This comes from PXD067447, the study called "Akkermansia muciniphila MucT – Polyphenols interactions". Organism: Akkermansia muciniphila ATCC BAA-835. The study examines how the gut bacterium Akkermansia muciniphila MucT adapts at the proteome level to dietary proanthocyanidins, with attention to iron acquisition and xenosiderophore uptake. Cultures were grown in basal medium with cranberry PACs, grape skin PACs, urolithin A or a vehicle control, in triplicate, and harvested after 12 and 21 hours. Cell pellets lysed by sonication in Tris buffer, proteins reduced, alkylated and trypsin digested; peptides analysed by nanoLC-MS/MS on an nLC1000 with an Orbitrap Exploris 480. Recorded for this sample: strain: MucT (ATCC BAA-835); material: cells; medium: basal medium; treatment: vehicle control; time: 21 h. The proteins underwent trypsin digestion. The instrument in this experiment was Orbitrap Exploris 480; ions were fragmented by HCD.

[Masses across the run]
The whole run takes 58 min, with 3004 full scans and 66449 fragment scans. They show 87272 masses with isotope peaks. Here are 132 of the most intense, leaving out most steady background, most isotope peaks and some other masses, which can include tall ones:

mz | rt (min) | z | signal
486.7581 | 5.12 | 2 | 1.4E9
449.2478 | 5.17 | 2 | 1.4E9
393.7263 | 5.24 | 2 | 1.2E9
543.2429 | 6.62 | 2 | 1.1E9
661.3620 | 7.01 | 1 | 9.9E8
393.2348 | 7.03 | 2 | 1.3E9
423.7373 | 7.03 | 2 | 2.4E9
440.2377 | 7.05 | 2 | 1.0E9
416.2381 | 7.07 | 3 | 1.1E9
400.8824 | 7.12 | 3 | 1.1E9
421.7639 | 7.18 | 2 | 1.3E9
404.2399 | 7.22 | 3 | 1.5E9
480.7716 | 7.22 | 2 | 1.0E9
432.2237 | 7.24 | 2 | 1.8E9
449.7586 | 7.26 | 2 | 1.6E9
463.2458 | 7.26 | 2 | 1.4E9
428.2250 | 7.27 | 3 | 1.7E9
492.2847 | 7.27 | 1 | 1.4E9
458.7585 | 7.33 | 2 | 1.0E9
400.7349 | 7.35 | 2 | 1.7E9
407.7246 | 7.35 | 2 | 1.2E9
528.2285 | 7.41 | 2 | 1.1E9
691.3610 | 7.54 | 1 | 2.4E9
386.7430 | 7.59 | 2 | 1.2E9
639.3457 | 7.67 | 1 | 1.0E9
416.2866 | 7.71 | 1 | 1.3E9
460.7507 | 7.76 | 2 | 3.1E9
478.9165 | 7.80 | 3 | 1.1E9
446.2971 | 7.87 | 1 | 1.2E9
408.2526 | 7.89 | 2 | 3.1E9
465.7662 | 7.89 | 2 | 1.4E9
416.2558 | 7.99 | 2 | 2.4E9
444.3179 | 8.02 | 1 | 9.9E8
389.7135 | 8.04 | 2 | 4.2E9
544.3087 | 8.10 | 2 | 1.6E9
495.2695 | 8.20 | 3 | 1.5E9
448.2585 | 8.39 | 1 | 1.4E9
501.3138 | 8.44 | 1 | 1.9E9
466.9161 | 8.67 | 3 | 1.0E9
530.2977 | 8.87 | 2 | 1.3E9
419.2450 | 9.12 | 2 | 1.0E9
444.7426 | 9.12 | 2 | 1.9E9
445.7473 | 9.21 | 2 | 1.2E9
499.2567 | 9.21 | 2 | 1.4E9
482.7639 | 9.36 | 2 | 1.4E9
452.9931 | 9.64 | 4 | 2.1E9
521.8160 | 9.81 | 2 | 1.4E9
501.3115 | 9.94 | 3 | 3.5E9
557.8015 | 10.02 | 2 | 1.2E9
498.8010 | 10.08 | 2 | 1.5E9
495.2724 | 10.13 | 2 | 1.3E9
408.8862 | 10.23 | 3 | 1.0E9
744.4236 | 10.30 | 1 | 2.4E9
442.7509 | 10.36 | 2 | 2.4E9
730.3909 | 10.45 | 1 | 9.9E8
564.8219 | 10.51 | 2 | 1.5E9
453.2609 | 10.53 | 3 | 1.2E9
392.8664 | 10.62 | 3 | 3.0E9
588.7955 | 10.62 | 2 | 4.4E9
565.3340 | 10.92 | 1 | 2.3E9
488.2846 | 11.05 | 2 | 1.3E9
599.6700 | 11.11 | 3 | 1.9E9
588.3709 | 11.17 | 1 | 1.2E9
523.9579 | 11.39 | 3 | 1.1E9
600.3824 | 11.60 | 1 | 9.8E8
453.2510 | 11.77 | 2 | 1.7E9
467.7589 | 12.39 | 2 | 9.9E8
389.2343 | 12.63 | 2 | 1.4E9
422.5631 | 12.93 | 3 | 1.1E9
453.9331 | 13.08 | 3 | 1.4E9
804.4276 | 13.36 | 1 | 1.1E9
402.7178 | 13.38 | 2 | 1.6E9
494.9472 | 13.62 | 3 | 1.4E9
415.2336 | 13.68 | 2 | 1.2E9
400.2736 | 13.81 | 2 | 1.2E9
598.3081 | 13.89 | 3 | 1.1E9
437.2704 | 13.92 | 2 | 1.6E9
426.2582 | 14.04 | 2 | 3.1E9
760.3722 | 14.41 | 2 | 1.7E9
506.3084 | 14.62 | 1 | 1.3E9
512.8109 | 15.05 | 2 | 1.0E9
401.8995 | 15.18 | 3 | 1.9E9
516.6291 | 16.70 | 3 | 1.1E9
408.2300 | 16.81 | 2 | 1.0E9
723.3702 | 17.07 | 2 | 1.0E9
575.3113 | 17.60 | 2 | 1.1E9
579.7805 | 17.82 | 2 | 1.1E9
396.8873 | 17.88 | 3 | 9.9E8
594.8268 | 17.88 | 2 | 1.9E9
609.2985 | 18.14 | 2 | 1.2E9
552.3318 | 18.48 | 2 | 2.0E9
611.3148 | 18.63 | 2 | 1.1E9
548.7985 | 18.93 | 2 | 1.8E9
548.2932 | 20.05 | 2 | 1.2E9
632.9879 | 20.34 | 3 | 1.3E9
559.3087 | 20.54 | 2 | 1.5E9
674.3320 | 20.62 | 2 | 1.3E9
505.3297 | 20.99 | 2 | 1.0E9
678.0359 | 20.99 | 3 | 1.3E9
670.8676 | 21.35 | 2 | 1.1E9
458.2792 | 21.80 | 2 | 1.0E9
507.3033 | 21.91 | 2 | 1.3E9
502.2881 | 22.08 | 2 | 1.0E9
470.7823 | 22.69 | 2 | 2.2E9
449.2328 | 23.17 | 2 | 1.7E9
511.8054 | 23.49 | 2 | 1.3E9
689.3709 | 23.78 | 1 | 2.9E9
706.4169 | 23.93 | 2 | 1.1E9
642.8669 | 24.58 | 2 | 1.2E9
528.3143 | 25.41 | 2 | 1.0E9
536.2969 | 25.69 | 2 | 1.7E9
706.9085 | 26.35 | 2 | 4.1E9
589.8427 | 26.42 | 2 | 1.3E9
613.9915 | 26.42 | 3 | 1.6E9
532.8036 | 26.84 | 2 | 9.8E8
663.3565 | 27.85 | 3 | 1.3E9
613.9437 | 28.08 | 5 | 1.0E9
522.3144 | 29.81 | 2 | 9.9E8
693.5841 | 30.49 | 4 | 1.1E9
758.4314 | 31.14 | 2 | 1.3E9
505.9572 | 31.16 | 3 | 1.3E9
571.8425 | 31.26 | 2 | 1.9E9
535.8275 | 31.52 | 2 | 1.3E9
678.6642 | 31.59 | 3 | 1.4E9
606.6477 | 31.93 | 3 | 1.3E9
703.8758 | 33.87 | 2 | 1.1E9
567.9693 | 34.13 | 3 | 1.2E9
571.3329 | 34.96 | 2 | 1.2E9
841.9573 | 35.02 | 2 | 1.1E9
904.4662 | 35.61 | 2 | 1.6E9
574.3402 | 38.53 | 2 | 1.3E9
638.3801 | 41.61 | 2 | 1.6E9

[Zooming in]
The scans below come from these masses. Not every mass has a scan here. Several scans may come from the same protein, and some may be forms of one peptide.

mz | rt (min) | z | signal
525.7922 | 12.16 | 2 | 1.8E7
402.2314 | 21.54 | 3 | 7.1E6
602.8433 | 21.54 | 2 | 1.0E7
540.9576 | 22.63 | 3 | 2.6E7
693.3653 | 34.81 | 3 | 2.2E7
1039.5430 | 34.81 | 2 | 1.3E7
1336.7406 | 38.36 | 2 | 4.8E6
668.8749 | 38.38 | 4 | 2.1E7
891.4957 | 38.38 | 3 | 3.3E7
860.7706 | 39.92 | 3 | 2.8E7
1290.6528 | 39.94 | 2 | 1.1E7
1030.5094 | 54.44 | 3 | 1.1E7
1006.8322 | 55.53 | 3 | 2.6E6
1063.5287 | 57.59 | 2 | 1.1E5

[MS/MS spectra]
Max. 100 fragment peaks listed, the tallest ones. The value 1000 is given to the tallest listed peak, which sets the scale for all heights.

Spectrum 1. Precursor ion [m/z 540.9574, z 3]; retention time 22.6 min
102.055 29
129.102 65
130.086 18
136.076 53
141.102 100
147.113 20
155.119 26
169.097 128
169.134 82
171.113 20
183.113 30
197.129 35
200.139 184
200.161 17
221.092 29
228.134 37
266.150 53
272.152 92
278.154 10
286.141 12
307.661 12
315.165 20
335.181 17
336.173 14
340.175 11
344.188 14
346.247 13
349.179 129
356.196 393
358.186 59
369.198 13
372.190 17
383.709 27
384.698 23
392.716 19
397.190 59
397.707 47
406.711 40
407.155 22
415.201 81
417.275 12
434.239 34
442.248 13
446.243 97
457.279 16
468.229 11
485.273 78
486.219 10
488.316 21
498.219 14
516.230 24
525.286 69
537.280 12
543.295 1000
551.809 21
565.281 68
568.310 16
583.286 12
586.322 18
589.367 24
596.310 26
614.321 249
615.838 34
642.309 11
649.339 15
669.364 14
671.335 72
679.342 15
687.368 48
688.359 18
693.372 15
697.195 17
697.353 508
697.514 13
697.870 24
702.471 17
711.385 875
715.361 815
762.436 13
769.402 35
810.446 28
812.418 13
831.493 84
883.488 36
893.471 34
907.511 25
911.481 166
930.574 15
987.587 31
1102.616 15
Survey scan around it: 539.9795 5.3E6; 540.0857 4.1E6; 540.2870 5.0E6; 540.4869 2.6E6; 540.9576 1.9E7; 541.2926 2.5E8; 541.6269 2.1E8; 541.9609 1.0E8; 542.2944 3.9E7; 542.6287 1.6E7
Marked peaks: y1 +K 147.113 | y3 +AK 346.247 | y4 +A 417.275 | y5 +A 488.316 | y6 +T 589.367 | y8 +EL 831.493 | y9 +V 930.574 | y10 +G 987.587 | y11 +D 1102.616 | y11++ 551.809 | y13++ +GA 615.838 | b2 +NI 228.134 | y1-H2O 129.102 | y1-NH3 130.086 | y9-NH3++ 457.279 | y11-NH3++ 543.295 | y14-H2O++ 688.359 | a2 200.139 | int GVE 286.141 | int YGAD 407.155 | immonium E 102.055 | immonium Y 136.076
Possible sequences:
1. NIYGADGVELTAAAKK	99%
Protein: Formate--tetrahydrofolate ligase (fhs, B2UN63)
Likely also present: KADGLETPVPAPPAMK (3+, m/z 541.29): y2 278.154 | b3 315.165 | b4 372.190 | y4 446.243 | b5 485.273 | y7 711.385 | b7 715.361 | b8 812.418 | y9 907.511 | b9 911.481

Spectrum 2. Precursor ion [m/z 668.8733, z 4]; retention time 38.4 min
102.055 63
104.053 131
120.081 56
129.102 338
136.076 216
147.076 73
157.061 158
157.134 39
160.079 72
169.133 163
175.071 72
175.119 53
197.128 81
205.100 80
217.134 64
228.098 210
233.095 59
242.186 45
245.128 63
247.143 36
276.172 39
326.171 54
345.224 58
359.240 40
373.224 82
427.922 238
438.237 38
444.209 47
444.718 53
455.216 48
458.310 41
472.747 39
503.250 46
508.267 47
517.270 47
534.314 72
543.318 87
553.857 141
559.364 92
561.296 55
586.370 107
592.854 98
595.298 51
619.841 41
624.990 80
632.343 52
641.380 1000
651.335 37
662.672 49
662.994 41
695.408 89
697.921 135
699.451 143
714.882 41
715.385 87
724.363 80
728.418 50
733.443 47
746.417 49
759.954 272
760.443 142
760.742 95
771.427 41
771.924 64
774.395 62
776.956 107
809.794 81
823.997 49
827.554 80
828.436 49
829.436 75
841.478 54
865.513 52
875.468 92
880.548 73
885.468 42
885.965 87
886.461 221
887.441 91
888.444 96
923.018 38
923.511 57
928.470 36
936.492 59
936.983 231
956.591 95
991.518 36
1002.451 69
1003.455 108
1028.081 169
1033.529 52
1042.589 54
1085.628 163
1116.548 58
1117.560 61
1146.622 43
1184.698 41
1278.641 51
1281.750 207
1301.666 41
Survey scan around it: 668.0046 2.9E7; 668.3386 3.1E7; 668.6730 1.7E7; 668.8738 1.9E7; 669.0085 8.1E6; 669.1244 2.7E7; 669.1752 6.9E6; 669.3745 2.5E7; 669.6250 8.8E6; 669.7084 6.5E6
Marked peaks: y1 +R 175.119 | y3 +IA 359.240 | y5 +NI 586.370 | y6 +L 699.451 | y7 +K 827.554 | y8 +E 956.591 | y9 +E 1085.628 | y9++ 543.318 | y10 +V 1184.698 | y10++ 592.854 | y11 +P 1281.750 | y11++ 641.380 | y11+++ 427.922 | y12++ +L 697.921 | y13++ +A 733.443 | y14++ +S 776.956 | y15++ +E 841.478 | y16++ +Y 923.018 | y18++ +PL 1028.081 | y19+++ +K 728.418 | y21+++ +PF 809.794 | b2 +SS 175.071 | b7 715.385 | b9 +LY 991.518 | b12 +ESA 1278.641 | y9-H2O++ 534.314 | b2-H2O 157.061 | b3-H2O 228.098 | b11-H2O++ 595.298 | a2 147.076 | int PV-CO 169.133 | int PV 197.128 | int PF-CO 217.134 | int KL 242.186 | int PF 245.128 | int FK 276.172 | int PVE 326.171 | int PFK 373.224 | int PVEE 455.216 | int PLYE 503.250 | immonium E 102.055 | immonium F 120.081 | immonium Y 136.076
Possible sequences:
1. SSAPFKPLYESALPVEEKLNIIAR	99%
Protein: Formate--tetrahydrofolate ligase (fhs, B2UN63)
Likely also present: GLIKDPALGPVSANFLFRDSAKPGDTITLGIR (5+, m/z 668.78): y3 345.224 | y4 458.310 | b7 695.408 | b9 865.513 | y10 1042.589

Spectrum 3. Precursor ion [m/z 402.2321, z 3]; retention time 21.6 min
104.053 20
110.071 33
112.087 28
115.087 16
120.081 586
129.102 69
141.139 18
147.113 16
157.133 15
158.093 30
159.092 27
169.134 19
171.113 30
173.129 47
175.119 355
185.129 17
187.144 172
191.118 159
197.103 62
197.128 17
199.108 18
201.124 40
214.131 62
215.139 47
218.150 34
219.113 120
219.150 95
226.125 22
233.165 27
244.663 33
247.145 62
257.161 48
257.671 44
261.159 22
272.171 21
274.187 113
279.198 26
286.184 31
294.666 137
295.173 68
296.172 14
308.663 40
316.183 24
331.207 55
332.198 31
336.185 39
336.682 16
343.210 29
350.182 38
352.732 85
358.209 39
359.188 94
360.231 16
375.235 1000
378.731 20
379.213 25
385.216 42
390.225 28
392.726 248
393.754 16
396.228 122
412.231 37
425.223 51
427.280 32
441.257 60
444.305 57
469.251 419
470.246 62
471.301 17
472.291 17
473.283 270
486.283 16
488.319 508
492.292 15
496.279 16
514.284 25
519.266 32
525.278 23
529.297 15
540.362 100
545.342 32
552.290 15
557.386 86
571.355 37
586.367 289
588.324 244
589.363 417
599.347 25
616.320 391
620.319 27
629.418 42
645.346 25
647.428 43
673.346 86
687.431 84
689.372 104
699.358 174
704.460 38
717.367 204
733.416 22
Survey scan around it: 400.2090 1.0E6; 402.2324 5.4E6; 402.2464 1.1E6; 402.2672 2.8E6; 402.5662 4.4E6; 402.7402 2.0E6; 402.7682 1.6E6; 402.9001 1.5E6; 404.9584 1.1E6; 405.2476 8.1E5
Marked peaks: y1 +R 175.119 | y2 +V 274.187 | y3 +T 375.235 | y4 +I 488.319 | y4++ 244.663 | y5 +T 589.363 | y9++ 496.279 | b2 +GR 214.131 | b4 +PT 412.231 | b5 +G 469.251 | b6 +F 616.320 | b6++ 308.663 | b7 +T 717.367 | b7++ 359.188 | y1-NH3 158.093 | y2-NH3 257.161 | y3-NH3 358.209 | y5-H2O 571.355 | y5-H2O++ 286.184 | b2-NH3 197.103 | b5-H2O++ 226.125 | b7-H2O 699.358 | b7-H2O++ 350.182 | a5 441.257 | a6 588.324 | a7 689.372 | p-H2O+++ 396.228 | int PT-CO 171.113 | int TV-CO 173.129 | int TI-CO 187.144 | int TI-H2O 197.128 | int PT 199.108 | int TV 201.124 | int TI 215.139 | immonium R-NH3 112.087 | immonium F 120.081
Possible sequences:
1. GRPTGFTITVR	99%
Protein: Formate--tetrahydrofolate ligase (fhs, B2UN63)

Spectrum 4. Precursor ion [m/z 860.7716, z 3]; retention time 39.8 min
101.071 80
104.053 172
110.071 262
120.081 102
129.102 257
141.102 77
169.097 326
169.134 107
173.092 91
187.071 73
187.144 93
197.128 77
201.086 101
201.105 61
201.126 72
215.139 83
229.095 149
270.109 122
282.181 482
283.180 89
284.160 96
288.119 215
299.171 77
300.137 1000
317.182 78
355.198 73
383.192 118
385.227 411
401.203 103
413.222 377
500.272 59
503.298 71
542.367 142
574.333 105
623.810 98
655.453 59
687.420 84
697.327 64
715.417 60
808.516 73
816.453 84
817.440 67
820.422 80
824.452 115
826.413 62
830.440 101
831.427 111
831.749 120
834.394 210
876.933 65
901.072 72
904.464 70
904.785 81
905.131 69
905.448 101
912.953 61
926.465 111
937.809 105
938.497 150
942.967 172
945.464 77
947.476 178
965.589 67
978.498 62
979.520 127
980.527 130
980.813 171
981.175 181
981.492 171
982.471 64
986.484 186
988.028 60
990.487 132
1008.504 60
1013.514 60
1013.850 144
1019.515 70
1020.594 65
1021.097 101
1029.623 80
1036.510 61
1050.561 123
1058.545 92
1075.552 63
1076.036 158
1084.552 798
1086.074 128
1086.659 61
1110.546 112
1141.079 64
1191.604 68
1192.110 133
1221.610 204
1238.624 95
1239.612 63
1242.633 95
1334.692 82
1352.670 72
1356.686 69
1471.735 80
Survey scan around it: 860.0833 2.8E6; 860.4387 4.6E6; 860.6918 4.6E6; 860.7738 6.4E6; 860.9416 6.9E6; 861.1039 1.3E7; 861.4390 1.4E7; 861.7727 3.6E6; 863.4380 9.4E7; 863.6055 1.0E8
Marked peaks: y3 +QGL 317.182 | y7 715.417 | y8 +D 830.440 | y9 +D 945.464 | y10 +L 1058.545 | y11 +Y 1221.610 | y12 +I 1334.692 | y13 +H 1471.735 | y17++ 942.967 | y18++ +S 986.484 | y20++ +PV 1084.552 | y21++ +L 1141.079 | b3 +MPA 300.137 | b4 +L 413.222 | b10 978.498 | b12++ +MH 623.810 | y3-H2O 299.171 | y20-NH3++ 1076.036 | a2 201.105 | a4 385.227 | int PAL 282.181 | int PVS 284.160 | immonium Q 101.071 | immonium M 104.053 | immonium H 110.071
Possible sequences:
1. MPALPVSPNAMHIYLDDKGNVQGL	99%
Protein: Formate--tetrahydrofolate ligase (fhs, B2UN63)
Likely also present: ADTLVEVEVTPNRPDLLSHNGMAYELAAISGR (4+, m/z 860.43): b2 187.071 | b3 288.119 | b4 401.203 | b5 500.272 | y6 574.333 | y7 687.420 | y8 816.453 | y9 979.520 | y10 1050.561 | y12 1238.624 | y13 1352.670

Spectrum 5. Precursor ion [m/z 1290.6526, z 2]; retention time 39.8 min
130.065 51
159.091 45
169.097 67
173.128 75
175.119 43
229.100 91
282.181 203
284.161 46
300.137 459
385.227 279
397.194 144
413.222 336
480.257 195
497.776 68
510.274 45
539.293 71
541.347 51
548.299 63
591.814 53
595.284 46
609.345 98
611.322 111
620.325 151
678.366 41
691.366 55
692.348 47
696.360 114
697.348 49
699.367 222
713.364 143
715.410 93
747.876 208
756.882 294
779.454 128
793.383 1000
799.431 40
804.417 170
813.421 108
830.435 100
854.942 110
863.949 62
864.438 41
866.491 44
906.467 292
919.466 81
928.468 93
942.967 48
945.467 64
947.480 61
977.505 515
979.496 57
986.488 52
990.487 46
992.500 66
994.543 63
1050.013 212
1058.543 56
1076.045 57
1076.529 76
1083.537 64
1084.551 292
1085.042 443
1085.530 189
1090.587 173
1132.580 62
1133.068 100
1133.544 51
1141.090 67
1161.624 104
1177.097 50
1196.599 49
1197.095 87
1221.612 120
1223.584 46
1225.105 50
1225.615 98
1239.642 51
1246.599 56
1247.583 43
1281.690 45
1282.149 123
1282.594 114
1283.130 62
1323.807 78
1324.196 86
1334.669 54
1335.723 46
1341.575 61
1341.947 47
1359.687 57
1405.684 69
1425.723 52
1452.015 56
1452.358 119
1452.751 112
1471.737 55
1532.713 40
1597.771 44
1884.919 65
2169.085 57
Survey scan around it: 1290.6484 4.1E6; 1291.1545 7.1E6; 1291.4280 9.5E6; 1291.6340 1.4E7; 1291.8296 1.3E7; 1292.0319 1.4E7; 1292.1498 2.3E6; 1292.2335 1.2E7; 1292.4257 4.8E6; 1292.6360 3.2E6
Same neutral mass as scan 4, at another charge and at about the same time. The peaks in common include that scan's y10, y11, y12, y13, y17++, y18++, y20++ and y21++.
Marked peaks: y7 715.410 | y8 +D 830.435 | y9 +D 945.467 | y10 +L 1058.543 | y11 +Y 1221.612 | y12 +I 1334.669 | y13 +H 1471.737 | y17 1884.919 | y17++ 942.967 | y18++ +S 986.488 | y20++ +PV 1084.551 | y21++ +L 1141.090 | b2 +MP 229.100 | b3 +A 300.137 | b4 +L 413.222 | b5 +P 510.274 | b6 +V 609.345 | b12 1246.599 | b13 +I 1359.687 | b21++ 1132.580 | b22++ +Q 1196.599 | b23++ +G 1225.105 | y8-NH3 813.421 | y14-NH3++ 793.383 | y20-NH3++ 1076.045 | b7-H2O 678.366 | a4 385.227 | p-NH3++ 1282.149 | int PAL 282.181 | int PVS 284.161 | b22++ iso1 1197.095 | b23++ iso1 1225.615
Possible sequences:
1. MPALPVSPNAMHIYLDDKGNVQGL	99%
Protein: Formate--tetrahydrofolate ligase (fhs, B2UN63)

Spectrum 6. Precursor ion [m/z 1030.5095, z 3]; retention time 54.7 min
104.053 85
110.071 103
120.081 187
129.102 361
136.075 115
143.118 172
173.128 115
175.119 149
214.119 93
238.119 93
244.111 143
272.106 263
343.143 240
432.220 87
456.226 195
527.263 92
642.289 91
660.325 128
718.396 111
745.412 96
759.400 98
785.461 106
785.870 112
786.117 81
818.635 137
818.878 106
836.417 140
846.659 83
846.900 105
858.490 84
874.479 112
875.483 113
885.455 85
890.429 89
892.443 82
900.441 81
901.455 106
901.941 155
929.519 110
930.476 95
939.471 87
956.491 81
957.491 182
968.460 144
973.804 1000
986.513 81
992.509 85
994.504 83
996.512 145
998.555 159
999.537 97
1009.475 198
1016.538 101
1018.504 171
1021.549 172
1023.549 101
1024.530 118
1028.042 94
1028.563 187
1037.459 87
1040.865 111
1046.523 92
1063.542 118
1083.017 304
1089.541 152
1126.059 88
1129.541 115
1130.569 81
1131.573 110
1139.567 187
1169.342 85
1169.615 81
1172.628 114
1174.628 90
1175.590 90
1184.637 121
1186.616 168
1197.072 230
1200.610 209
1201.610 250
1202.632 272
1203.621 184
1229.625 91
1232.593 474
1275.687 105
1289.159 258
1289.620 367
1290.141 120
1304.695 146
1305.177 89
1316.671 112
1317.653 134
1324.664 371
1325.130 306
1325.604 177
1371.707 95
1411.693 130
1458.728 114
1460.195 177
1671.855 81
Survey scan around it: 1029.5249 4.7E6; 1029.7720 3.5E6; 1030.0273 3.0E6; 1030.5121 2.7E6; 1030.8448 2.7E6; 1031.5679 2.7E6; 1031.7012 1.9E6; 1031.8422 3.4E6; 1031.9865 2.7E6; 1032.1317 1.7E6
Marked peaks: y1 +R 175.119 | y4 +AAD 432.220 | y6 +VE 660.325 | y7 +V 759.400 | y8 +M 890.429 | y9 +Q 1018.504 | y10 +A 1089.541 | y11 +L 1202.632 | y12 +D 1317.653 | y18++ 901.941 | y20++ +SQ 1009.475 | y21++ +F 1083.017 | y22++ +I 1139.567 | y23++ +D 1197.072 | y24++ +A 1232.593 | y25++ +I 1289.159 | y26++ +A 1324.664 | y27++ +C[Propionamide] 1411.693 | y28++ +P 1460.195 | y28+++ 973.804 | y16-NH3++ 836.417 | y22-H2O++ 1130.569 | a2 143.118 | int PC[Propionamide]A 343.143 | int IPC[Propionamide]A 456.226 | int PC[Propionamide]AIA 527.263 | int PC[Propionamide]AIAD 642.289 | immonium M 104.053 | immonium F 120.081
Possible sequences:
1. GIPC[Propionamide]AIADIFSQGGEGGKDLAQMVVEAADR	85%
2. another sequence or form	15%
Protein: Formate--tetrahydrofolate ligase (fhs, B2UN63)

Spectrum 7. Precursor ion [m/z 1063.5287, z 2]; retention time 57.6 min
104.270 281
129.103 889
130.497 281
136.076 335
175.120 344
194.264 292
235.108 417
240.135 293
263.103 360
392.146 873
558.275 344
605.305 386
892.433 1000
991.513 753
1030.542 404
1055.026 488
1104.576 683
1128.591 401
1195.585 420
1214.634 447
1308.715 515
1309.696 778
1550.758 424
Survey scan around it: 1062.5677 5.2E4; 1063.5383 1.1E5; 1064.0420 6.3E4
Marked peaks: y1 +R 175.120 | y5 605.305 | y8 +ALC 892.433 | y9 +V 991.513 | y10 +L 1104.576 | y15 1550.758 | b2 +DF 263.103 | b3 +E 392.146 | a2 235.108 | p-NH3++ 1055.026
Possible sequences:
1. DFEIANGAGFLVALCGEIMR	90%
Protein: Formate--tetrahydrofolate ligase (fhs, B2UN63)

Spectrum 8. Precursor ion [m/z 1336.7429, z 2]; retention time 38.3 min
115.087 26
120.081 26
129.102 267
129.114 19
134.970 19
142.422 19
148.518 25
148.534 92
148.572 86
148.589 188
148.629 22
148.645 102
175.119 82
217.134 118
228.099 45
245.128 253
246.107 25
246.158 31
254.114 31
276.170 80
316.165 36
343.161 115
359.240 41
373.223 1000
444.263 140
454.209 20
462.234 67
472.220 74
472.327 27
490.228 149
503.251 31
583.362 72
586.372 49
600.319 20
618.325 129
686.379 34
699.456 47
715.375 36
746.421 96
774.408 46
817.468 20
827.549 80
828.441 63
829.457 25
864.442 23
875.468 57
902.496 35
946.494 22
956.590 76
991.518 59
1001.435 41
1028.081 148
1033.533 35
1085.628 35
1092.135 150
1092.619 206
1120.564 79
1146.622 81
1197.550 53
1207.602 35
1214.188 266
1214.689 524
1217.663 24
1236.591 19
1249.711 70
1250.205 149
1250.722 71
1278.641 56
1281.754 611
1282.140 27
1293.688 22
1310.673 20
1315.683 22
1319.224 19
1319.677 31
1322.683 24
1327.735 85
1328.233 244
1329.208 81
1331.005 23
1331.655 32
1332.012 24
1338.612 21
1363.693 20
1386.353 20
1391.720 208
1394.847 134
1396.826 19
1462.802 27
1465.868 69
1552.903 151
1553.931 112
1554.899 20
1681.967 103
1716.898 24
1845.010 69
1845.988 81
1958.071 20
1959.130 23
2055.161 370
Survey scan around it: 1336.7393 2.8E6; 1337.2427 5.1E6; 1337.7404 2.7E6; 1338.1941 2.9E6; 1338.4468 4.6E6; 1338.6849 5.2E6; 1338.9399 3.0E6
The same neutral mass as scan 2, at another charge and at about the same time. Recurring here: scan 2's y3, y5, y6, y7, y8, y9, y11 and y18++.
Marked peaks: y1 +R 175.119 | y2 +A 246.158 | y3 +I 359.240 | y4 +I 472.327 | y5 +N 586.372 | y6 +L 699.456 | y7 +K 827.549 | y8 +E 956.590 | y9 +E 1085.628 | y11 +PV 1281.754 | y12 +L 1394.847 | y13 +A 1465.868 | y14 +S 1552.903 | y15 +E 1681.967 | y16 +Y 1845.010 | y17 +L 1958.071 | y18 +P 2055.161 | y18++ 1028.081 | y19++ +K 1092.135 | y21++ +PF 1214.188 | y22++ +A 1249.711 | b3 +SSA 246.107 | b4 +P 343.161 | b5 +F 490.228 | b6 +K 618.325 | b7 +P 715.375 | b9 +LY 991.518 | b10 +E 1120.564 | b11 +S 1207.602 | b12 +A 1278.641 | b13 +L 1391.720 | b16 +PVE 1716.898 | b3-H2O 228.099 | b5-H2O 472.220 | b6-H2O 600.319 | a5 462.234 | p-H2O++ 1327.735 | p-NH3++ 1328.233 | int PF-CO 217.134 | int PF 245.128 | int FK 276.170 | int APF 316.165 | int PFK 373.223 | int APFK 444.263 | int PLYE 503.251 | int PFKPL 583.362 | int PFKPLY 746.421 | immonium F 120.081 | immonium R 129.114 | y21++ iso1 1214.689 | y22++ iso1 1250.205
Possible sequences:
1. SSAPFKPLYESALPVEEKLNIIAR	99%
Protein: Formate--tetrahydrofolate ligase (fhs, B2UN63)

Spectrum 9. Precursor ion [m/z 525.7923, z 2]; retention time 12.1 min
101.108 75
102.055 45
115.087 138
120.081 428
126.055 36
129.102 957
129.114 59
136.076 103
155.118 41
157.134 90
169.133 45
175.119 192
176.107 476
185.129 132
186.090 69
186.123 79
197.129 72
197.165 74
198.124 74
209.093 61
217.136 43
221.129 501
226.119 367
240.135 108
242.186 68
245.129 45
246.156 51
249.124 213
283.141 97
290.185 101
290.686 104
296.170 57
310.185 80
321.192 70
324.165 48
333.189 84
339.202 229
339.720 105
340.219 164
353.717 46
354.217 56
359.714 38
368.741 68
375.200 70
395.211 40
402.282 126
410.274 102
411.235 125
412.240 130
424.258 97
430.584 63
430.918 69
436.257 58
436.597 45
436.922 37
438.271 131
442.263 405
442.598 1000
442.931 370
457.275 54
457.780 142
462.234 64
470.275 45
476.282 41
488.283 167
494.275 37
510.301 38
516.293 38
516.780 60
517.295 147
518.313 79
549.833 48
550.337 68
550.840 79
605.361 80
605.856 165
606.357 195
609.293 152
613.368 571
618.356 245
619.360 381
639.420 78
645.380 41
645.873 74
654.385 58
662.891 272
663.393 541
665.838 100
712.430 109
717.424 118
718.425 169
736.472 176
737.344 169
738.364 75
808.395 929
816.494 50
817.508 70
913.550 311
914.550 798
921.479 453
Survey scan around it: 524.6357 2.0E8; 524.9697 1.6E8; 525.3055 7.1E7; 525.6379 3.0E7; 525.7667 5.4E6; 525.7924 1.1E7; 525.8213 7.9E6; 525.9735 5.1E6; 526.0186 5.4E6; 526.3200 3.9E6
Marked peaks: y1 +R 175.119 | y3 +AS 333.189 | y4 +E 462.234 | y5 +F 609.293 | y7 +AQ 808.395 | y8 +L 921.479 | b2 +KL 242.186 | b4-NH3 424.258 | a1 101.108 | p-NH3++ 516.780 | immonium E 102.055 | immonium F 120.081 | immonium R 129.114
Possible sequences:
1. KLAQFEASR with an M+1 precursor	99%
Protein: Formate--tetrahydrofolate ligase (fhs, B2UN63)

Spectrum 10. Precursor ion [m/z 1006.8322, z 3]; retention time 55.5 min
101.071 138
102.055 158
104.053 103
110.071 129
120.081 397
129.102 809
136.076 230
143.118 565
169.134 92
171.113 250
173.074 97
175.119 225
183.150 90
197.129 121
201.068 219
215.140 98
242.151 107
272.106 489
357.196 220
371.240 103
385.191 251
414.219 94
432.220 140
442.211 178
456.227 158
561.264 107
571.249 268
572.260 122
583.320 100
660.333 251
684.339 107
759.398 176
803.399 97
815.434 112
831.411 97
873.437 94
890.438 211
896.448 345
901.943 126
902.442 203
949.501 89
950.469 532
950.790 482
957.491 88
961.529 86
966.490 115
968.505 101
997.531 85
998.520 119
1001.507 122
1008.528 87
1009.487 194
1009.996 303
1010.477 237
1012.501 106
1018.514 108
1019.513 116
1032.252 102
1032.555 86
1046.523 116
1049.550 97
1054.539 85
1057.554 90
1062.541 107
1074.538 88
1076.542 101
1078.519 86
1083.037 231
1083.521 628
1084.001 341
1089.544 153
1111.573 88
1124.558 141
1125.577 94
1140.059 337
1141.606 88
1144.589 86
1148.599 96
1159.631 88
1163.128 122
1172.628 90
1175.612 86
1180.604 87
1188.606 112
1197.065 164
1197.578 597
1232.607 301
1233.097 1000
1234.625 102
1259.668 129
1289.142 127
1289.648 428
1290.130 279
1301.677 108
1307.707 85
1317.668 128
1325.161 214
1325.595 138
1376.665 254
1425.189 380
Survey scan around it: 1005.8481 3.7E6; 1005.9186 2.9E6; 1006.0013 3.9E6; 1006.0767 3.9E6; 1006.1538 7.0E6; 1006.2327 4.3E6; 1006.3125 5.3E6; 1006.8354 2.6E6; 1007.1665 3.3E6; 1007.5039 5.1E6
Compared with scan 6, this peptide measures about 71.03 Da lighter. The peaks in common include that scan's y10, y12, y18++, y20++, y21++, y23++, y24++ and y25++.
Marked peaks: y1 +R 175.119 | y4 +AAD 432.220 | y5 +E 561.264 | y6 +V 660.333 | y7 +V 759.398 | y8 +M 890.438 | y9 +Q 1018.514 | y10 +A 1089.544 | y12 +DL 1317.668 | y17++ 873.437 | y18++ +G 901.943 | y20++ +SQ 1009.487 | y21++ +F 1083.037 | y23++ +DI 1197.065 | y24++ +A 1232.607 | y25++ +I 1289.142 | b2 +GI 171.113 | b5 +PCA 442.211 | b10 1001.507 | a2 143.118 | a5 414.219 | int PCA 272.106 | int IPCA 385.191 | int PCAIA 456.227 | immonium Q 101.071 | immonium E 102.055 | immonium M 104.053 | immonium F 120.081 | y18++ iso1 902.442 | y20++ iso1 1009.996 | y9 iso1 1019.513
Possible sequences:
1. GIPCAIADIFSQGGEGGKDLAQMVVEAADR	99%
Protein: Formate--tetrahydrofolate ligase (fhs, B2UN63)

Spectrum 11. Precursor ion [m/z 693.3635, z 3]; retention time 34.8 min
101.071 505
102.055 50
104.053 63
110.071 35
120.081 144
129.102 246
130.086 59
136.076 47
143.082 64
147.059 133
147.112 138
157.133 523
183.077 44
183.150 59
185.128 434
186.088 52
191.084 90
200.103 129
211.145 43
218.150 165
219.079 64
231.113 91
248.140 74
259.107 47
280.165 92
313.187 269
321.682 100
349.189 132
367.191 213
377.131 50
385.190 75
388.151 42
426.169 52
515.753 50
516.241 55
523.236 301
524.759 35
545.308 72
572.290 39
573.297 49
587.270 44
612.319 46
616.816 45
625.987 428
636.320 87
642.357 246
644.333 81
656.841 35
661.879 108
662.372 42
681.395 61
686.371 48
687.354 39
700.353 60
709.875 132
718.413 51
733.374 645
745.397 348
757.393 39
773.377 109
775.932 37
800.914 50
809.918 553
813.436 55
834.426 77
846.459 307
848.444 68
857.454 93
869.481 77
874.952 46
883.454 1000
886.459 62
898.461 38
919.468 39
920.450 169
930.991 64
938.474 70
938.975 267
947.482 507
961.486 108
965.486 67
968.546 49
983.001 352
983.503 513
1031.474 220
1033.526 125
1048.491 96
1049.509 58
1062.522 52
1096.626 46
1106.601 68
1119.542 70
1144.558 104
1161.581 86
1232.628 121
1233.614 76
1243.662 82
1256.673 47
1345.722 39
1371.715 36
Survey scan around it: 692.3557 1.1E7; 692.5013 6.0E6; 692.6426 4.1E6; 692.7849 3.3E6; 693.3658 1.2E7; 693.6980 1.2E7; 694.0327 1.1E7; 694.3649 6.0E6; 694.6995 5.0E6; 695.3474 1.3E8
Marked peaks: y1 +K 147.112 | y2 +A 218.150 | y3 +M 349.189 | y4 +C[Propionamide] 523.236 | y5 +I 636.320 | y6 +P 733.374 | y6++ 367.191 | y7 +L 846.459 | y8 +D 961.486 | y9 +T 1062.522 | y12++ +SRL 709.875 | y13++ +A 745.397 | y14++ +E 809.918 | y15++ +F 883.454 | y16++ +Q 947.482 | y17++ +A 983.001 | b2 +LA 185.128 | b3 +Q 313.187 | b11 1232.628 | b11++ 616.816 | b12 +L 1345.722 | y1-H2O 129.102 | y1-NH3 130.086 | y14-H2O++ 800.914 | y16-H2O++ 938.474 | y16-NH3++ 938.975 | a2 157.133 | p-H2O+++ 687.354 | int LP-CO 183.150 | int AQ 200.103 | int LP 211.145 | int C[Propionamide]MA 377.131 | int PIC[Propionamide] 385.190 | int PIC[Propionamide]MA 587.270 | immonium Q 101.071 | immonium E 102.055 | immonium M 104.053 | immonium F 120.081 | y17++ iso1 983.503
Possible sequences:
1. LAQFEASRLTDLPIC[Propionamide]MAK	90%
Protein: Formate--tetrahydrofolate ligase (fhs, B2UN63)

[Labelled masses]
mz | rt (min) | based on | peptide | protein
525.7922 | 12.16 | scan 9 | KLAQFEASR with an M+1 precursor | fhs
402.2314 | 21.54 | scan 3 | GRPTGFTITVR | fhs
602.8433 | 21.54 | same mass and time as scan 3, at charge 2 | GRPTGFTITVR | fhs
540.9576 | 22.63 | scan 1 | NIYGADGVELTAAAKK | fhs
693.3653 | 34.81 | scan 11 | LAQFEASRLTDLPIC[Propionamide]MAK | fhs
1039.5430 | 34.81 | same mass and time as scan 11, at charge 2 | LAQFEASRLTDLPIC[Propionamide]MAK | fhs
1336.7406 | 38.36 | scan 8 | SSAPFKPLYESALPVEEKLNIIAR | fhs
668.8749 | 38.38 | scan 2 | SSAPFKPLYESALPVEEKLNIIAR | fhs
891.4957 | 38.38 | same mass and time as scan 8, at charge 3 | SSAPFKPLYESALPVEEKLNIIAR | fhs
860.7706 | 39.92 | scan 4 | MPALPVSPNAMHIYLDDKGNVQGL | fhs
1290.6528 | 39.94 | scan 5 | MPALPVSPNAMHIYLDDKGNVQGL | fhs
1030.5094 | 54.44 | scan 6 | GIPC[Propionamide]AIADIFSQGGEGGKDLAQMVVEAADR | fhs
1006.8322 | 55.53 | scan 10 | GIPCAIADIFSQGGEGGKDLAQMVVEAADR | fhs
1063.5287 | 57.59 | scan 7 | DFEIANGAGFLVALCGEIMR | fhs

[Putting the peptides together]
- Scans 1, 2, 3, 4, 5, 6, 7, 8, 9, 10 and 11: 8 peptides of Formate--tetrahydrofolate ligase (fhs, B2UN63). These scans cover residues 402-490 and 503-557 of its 557 residues.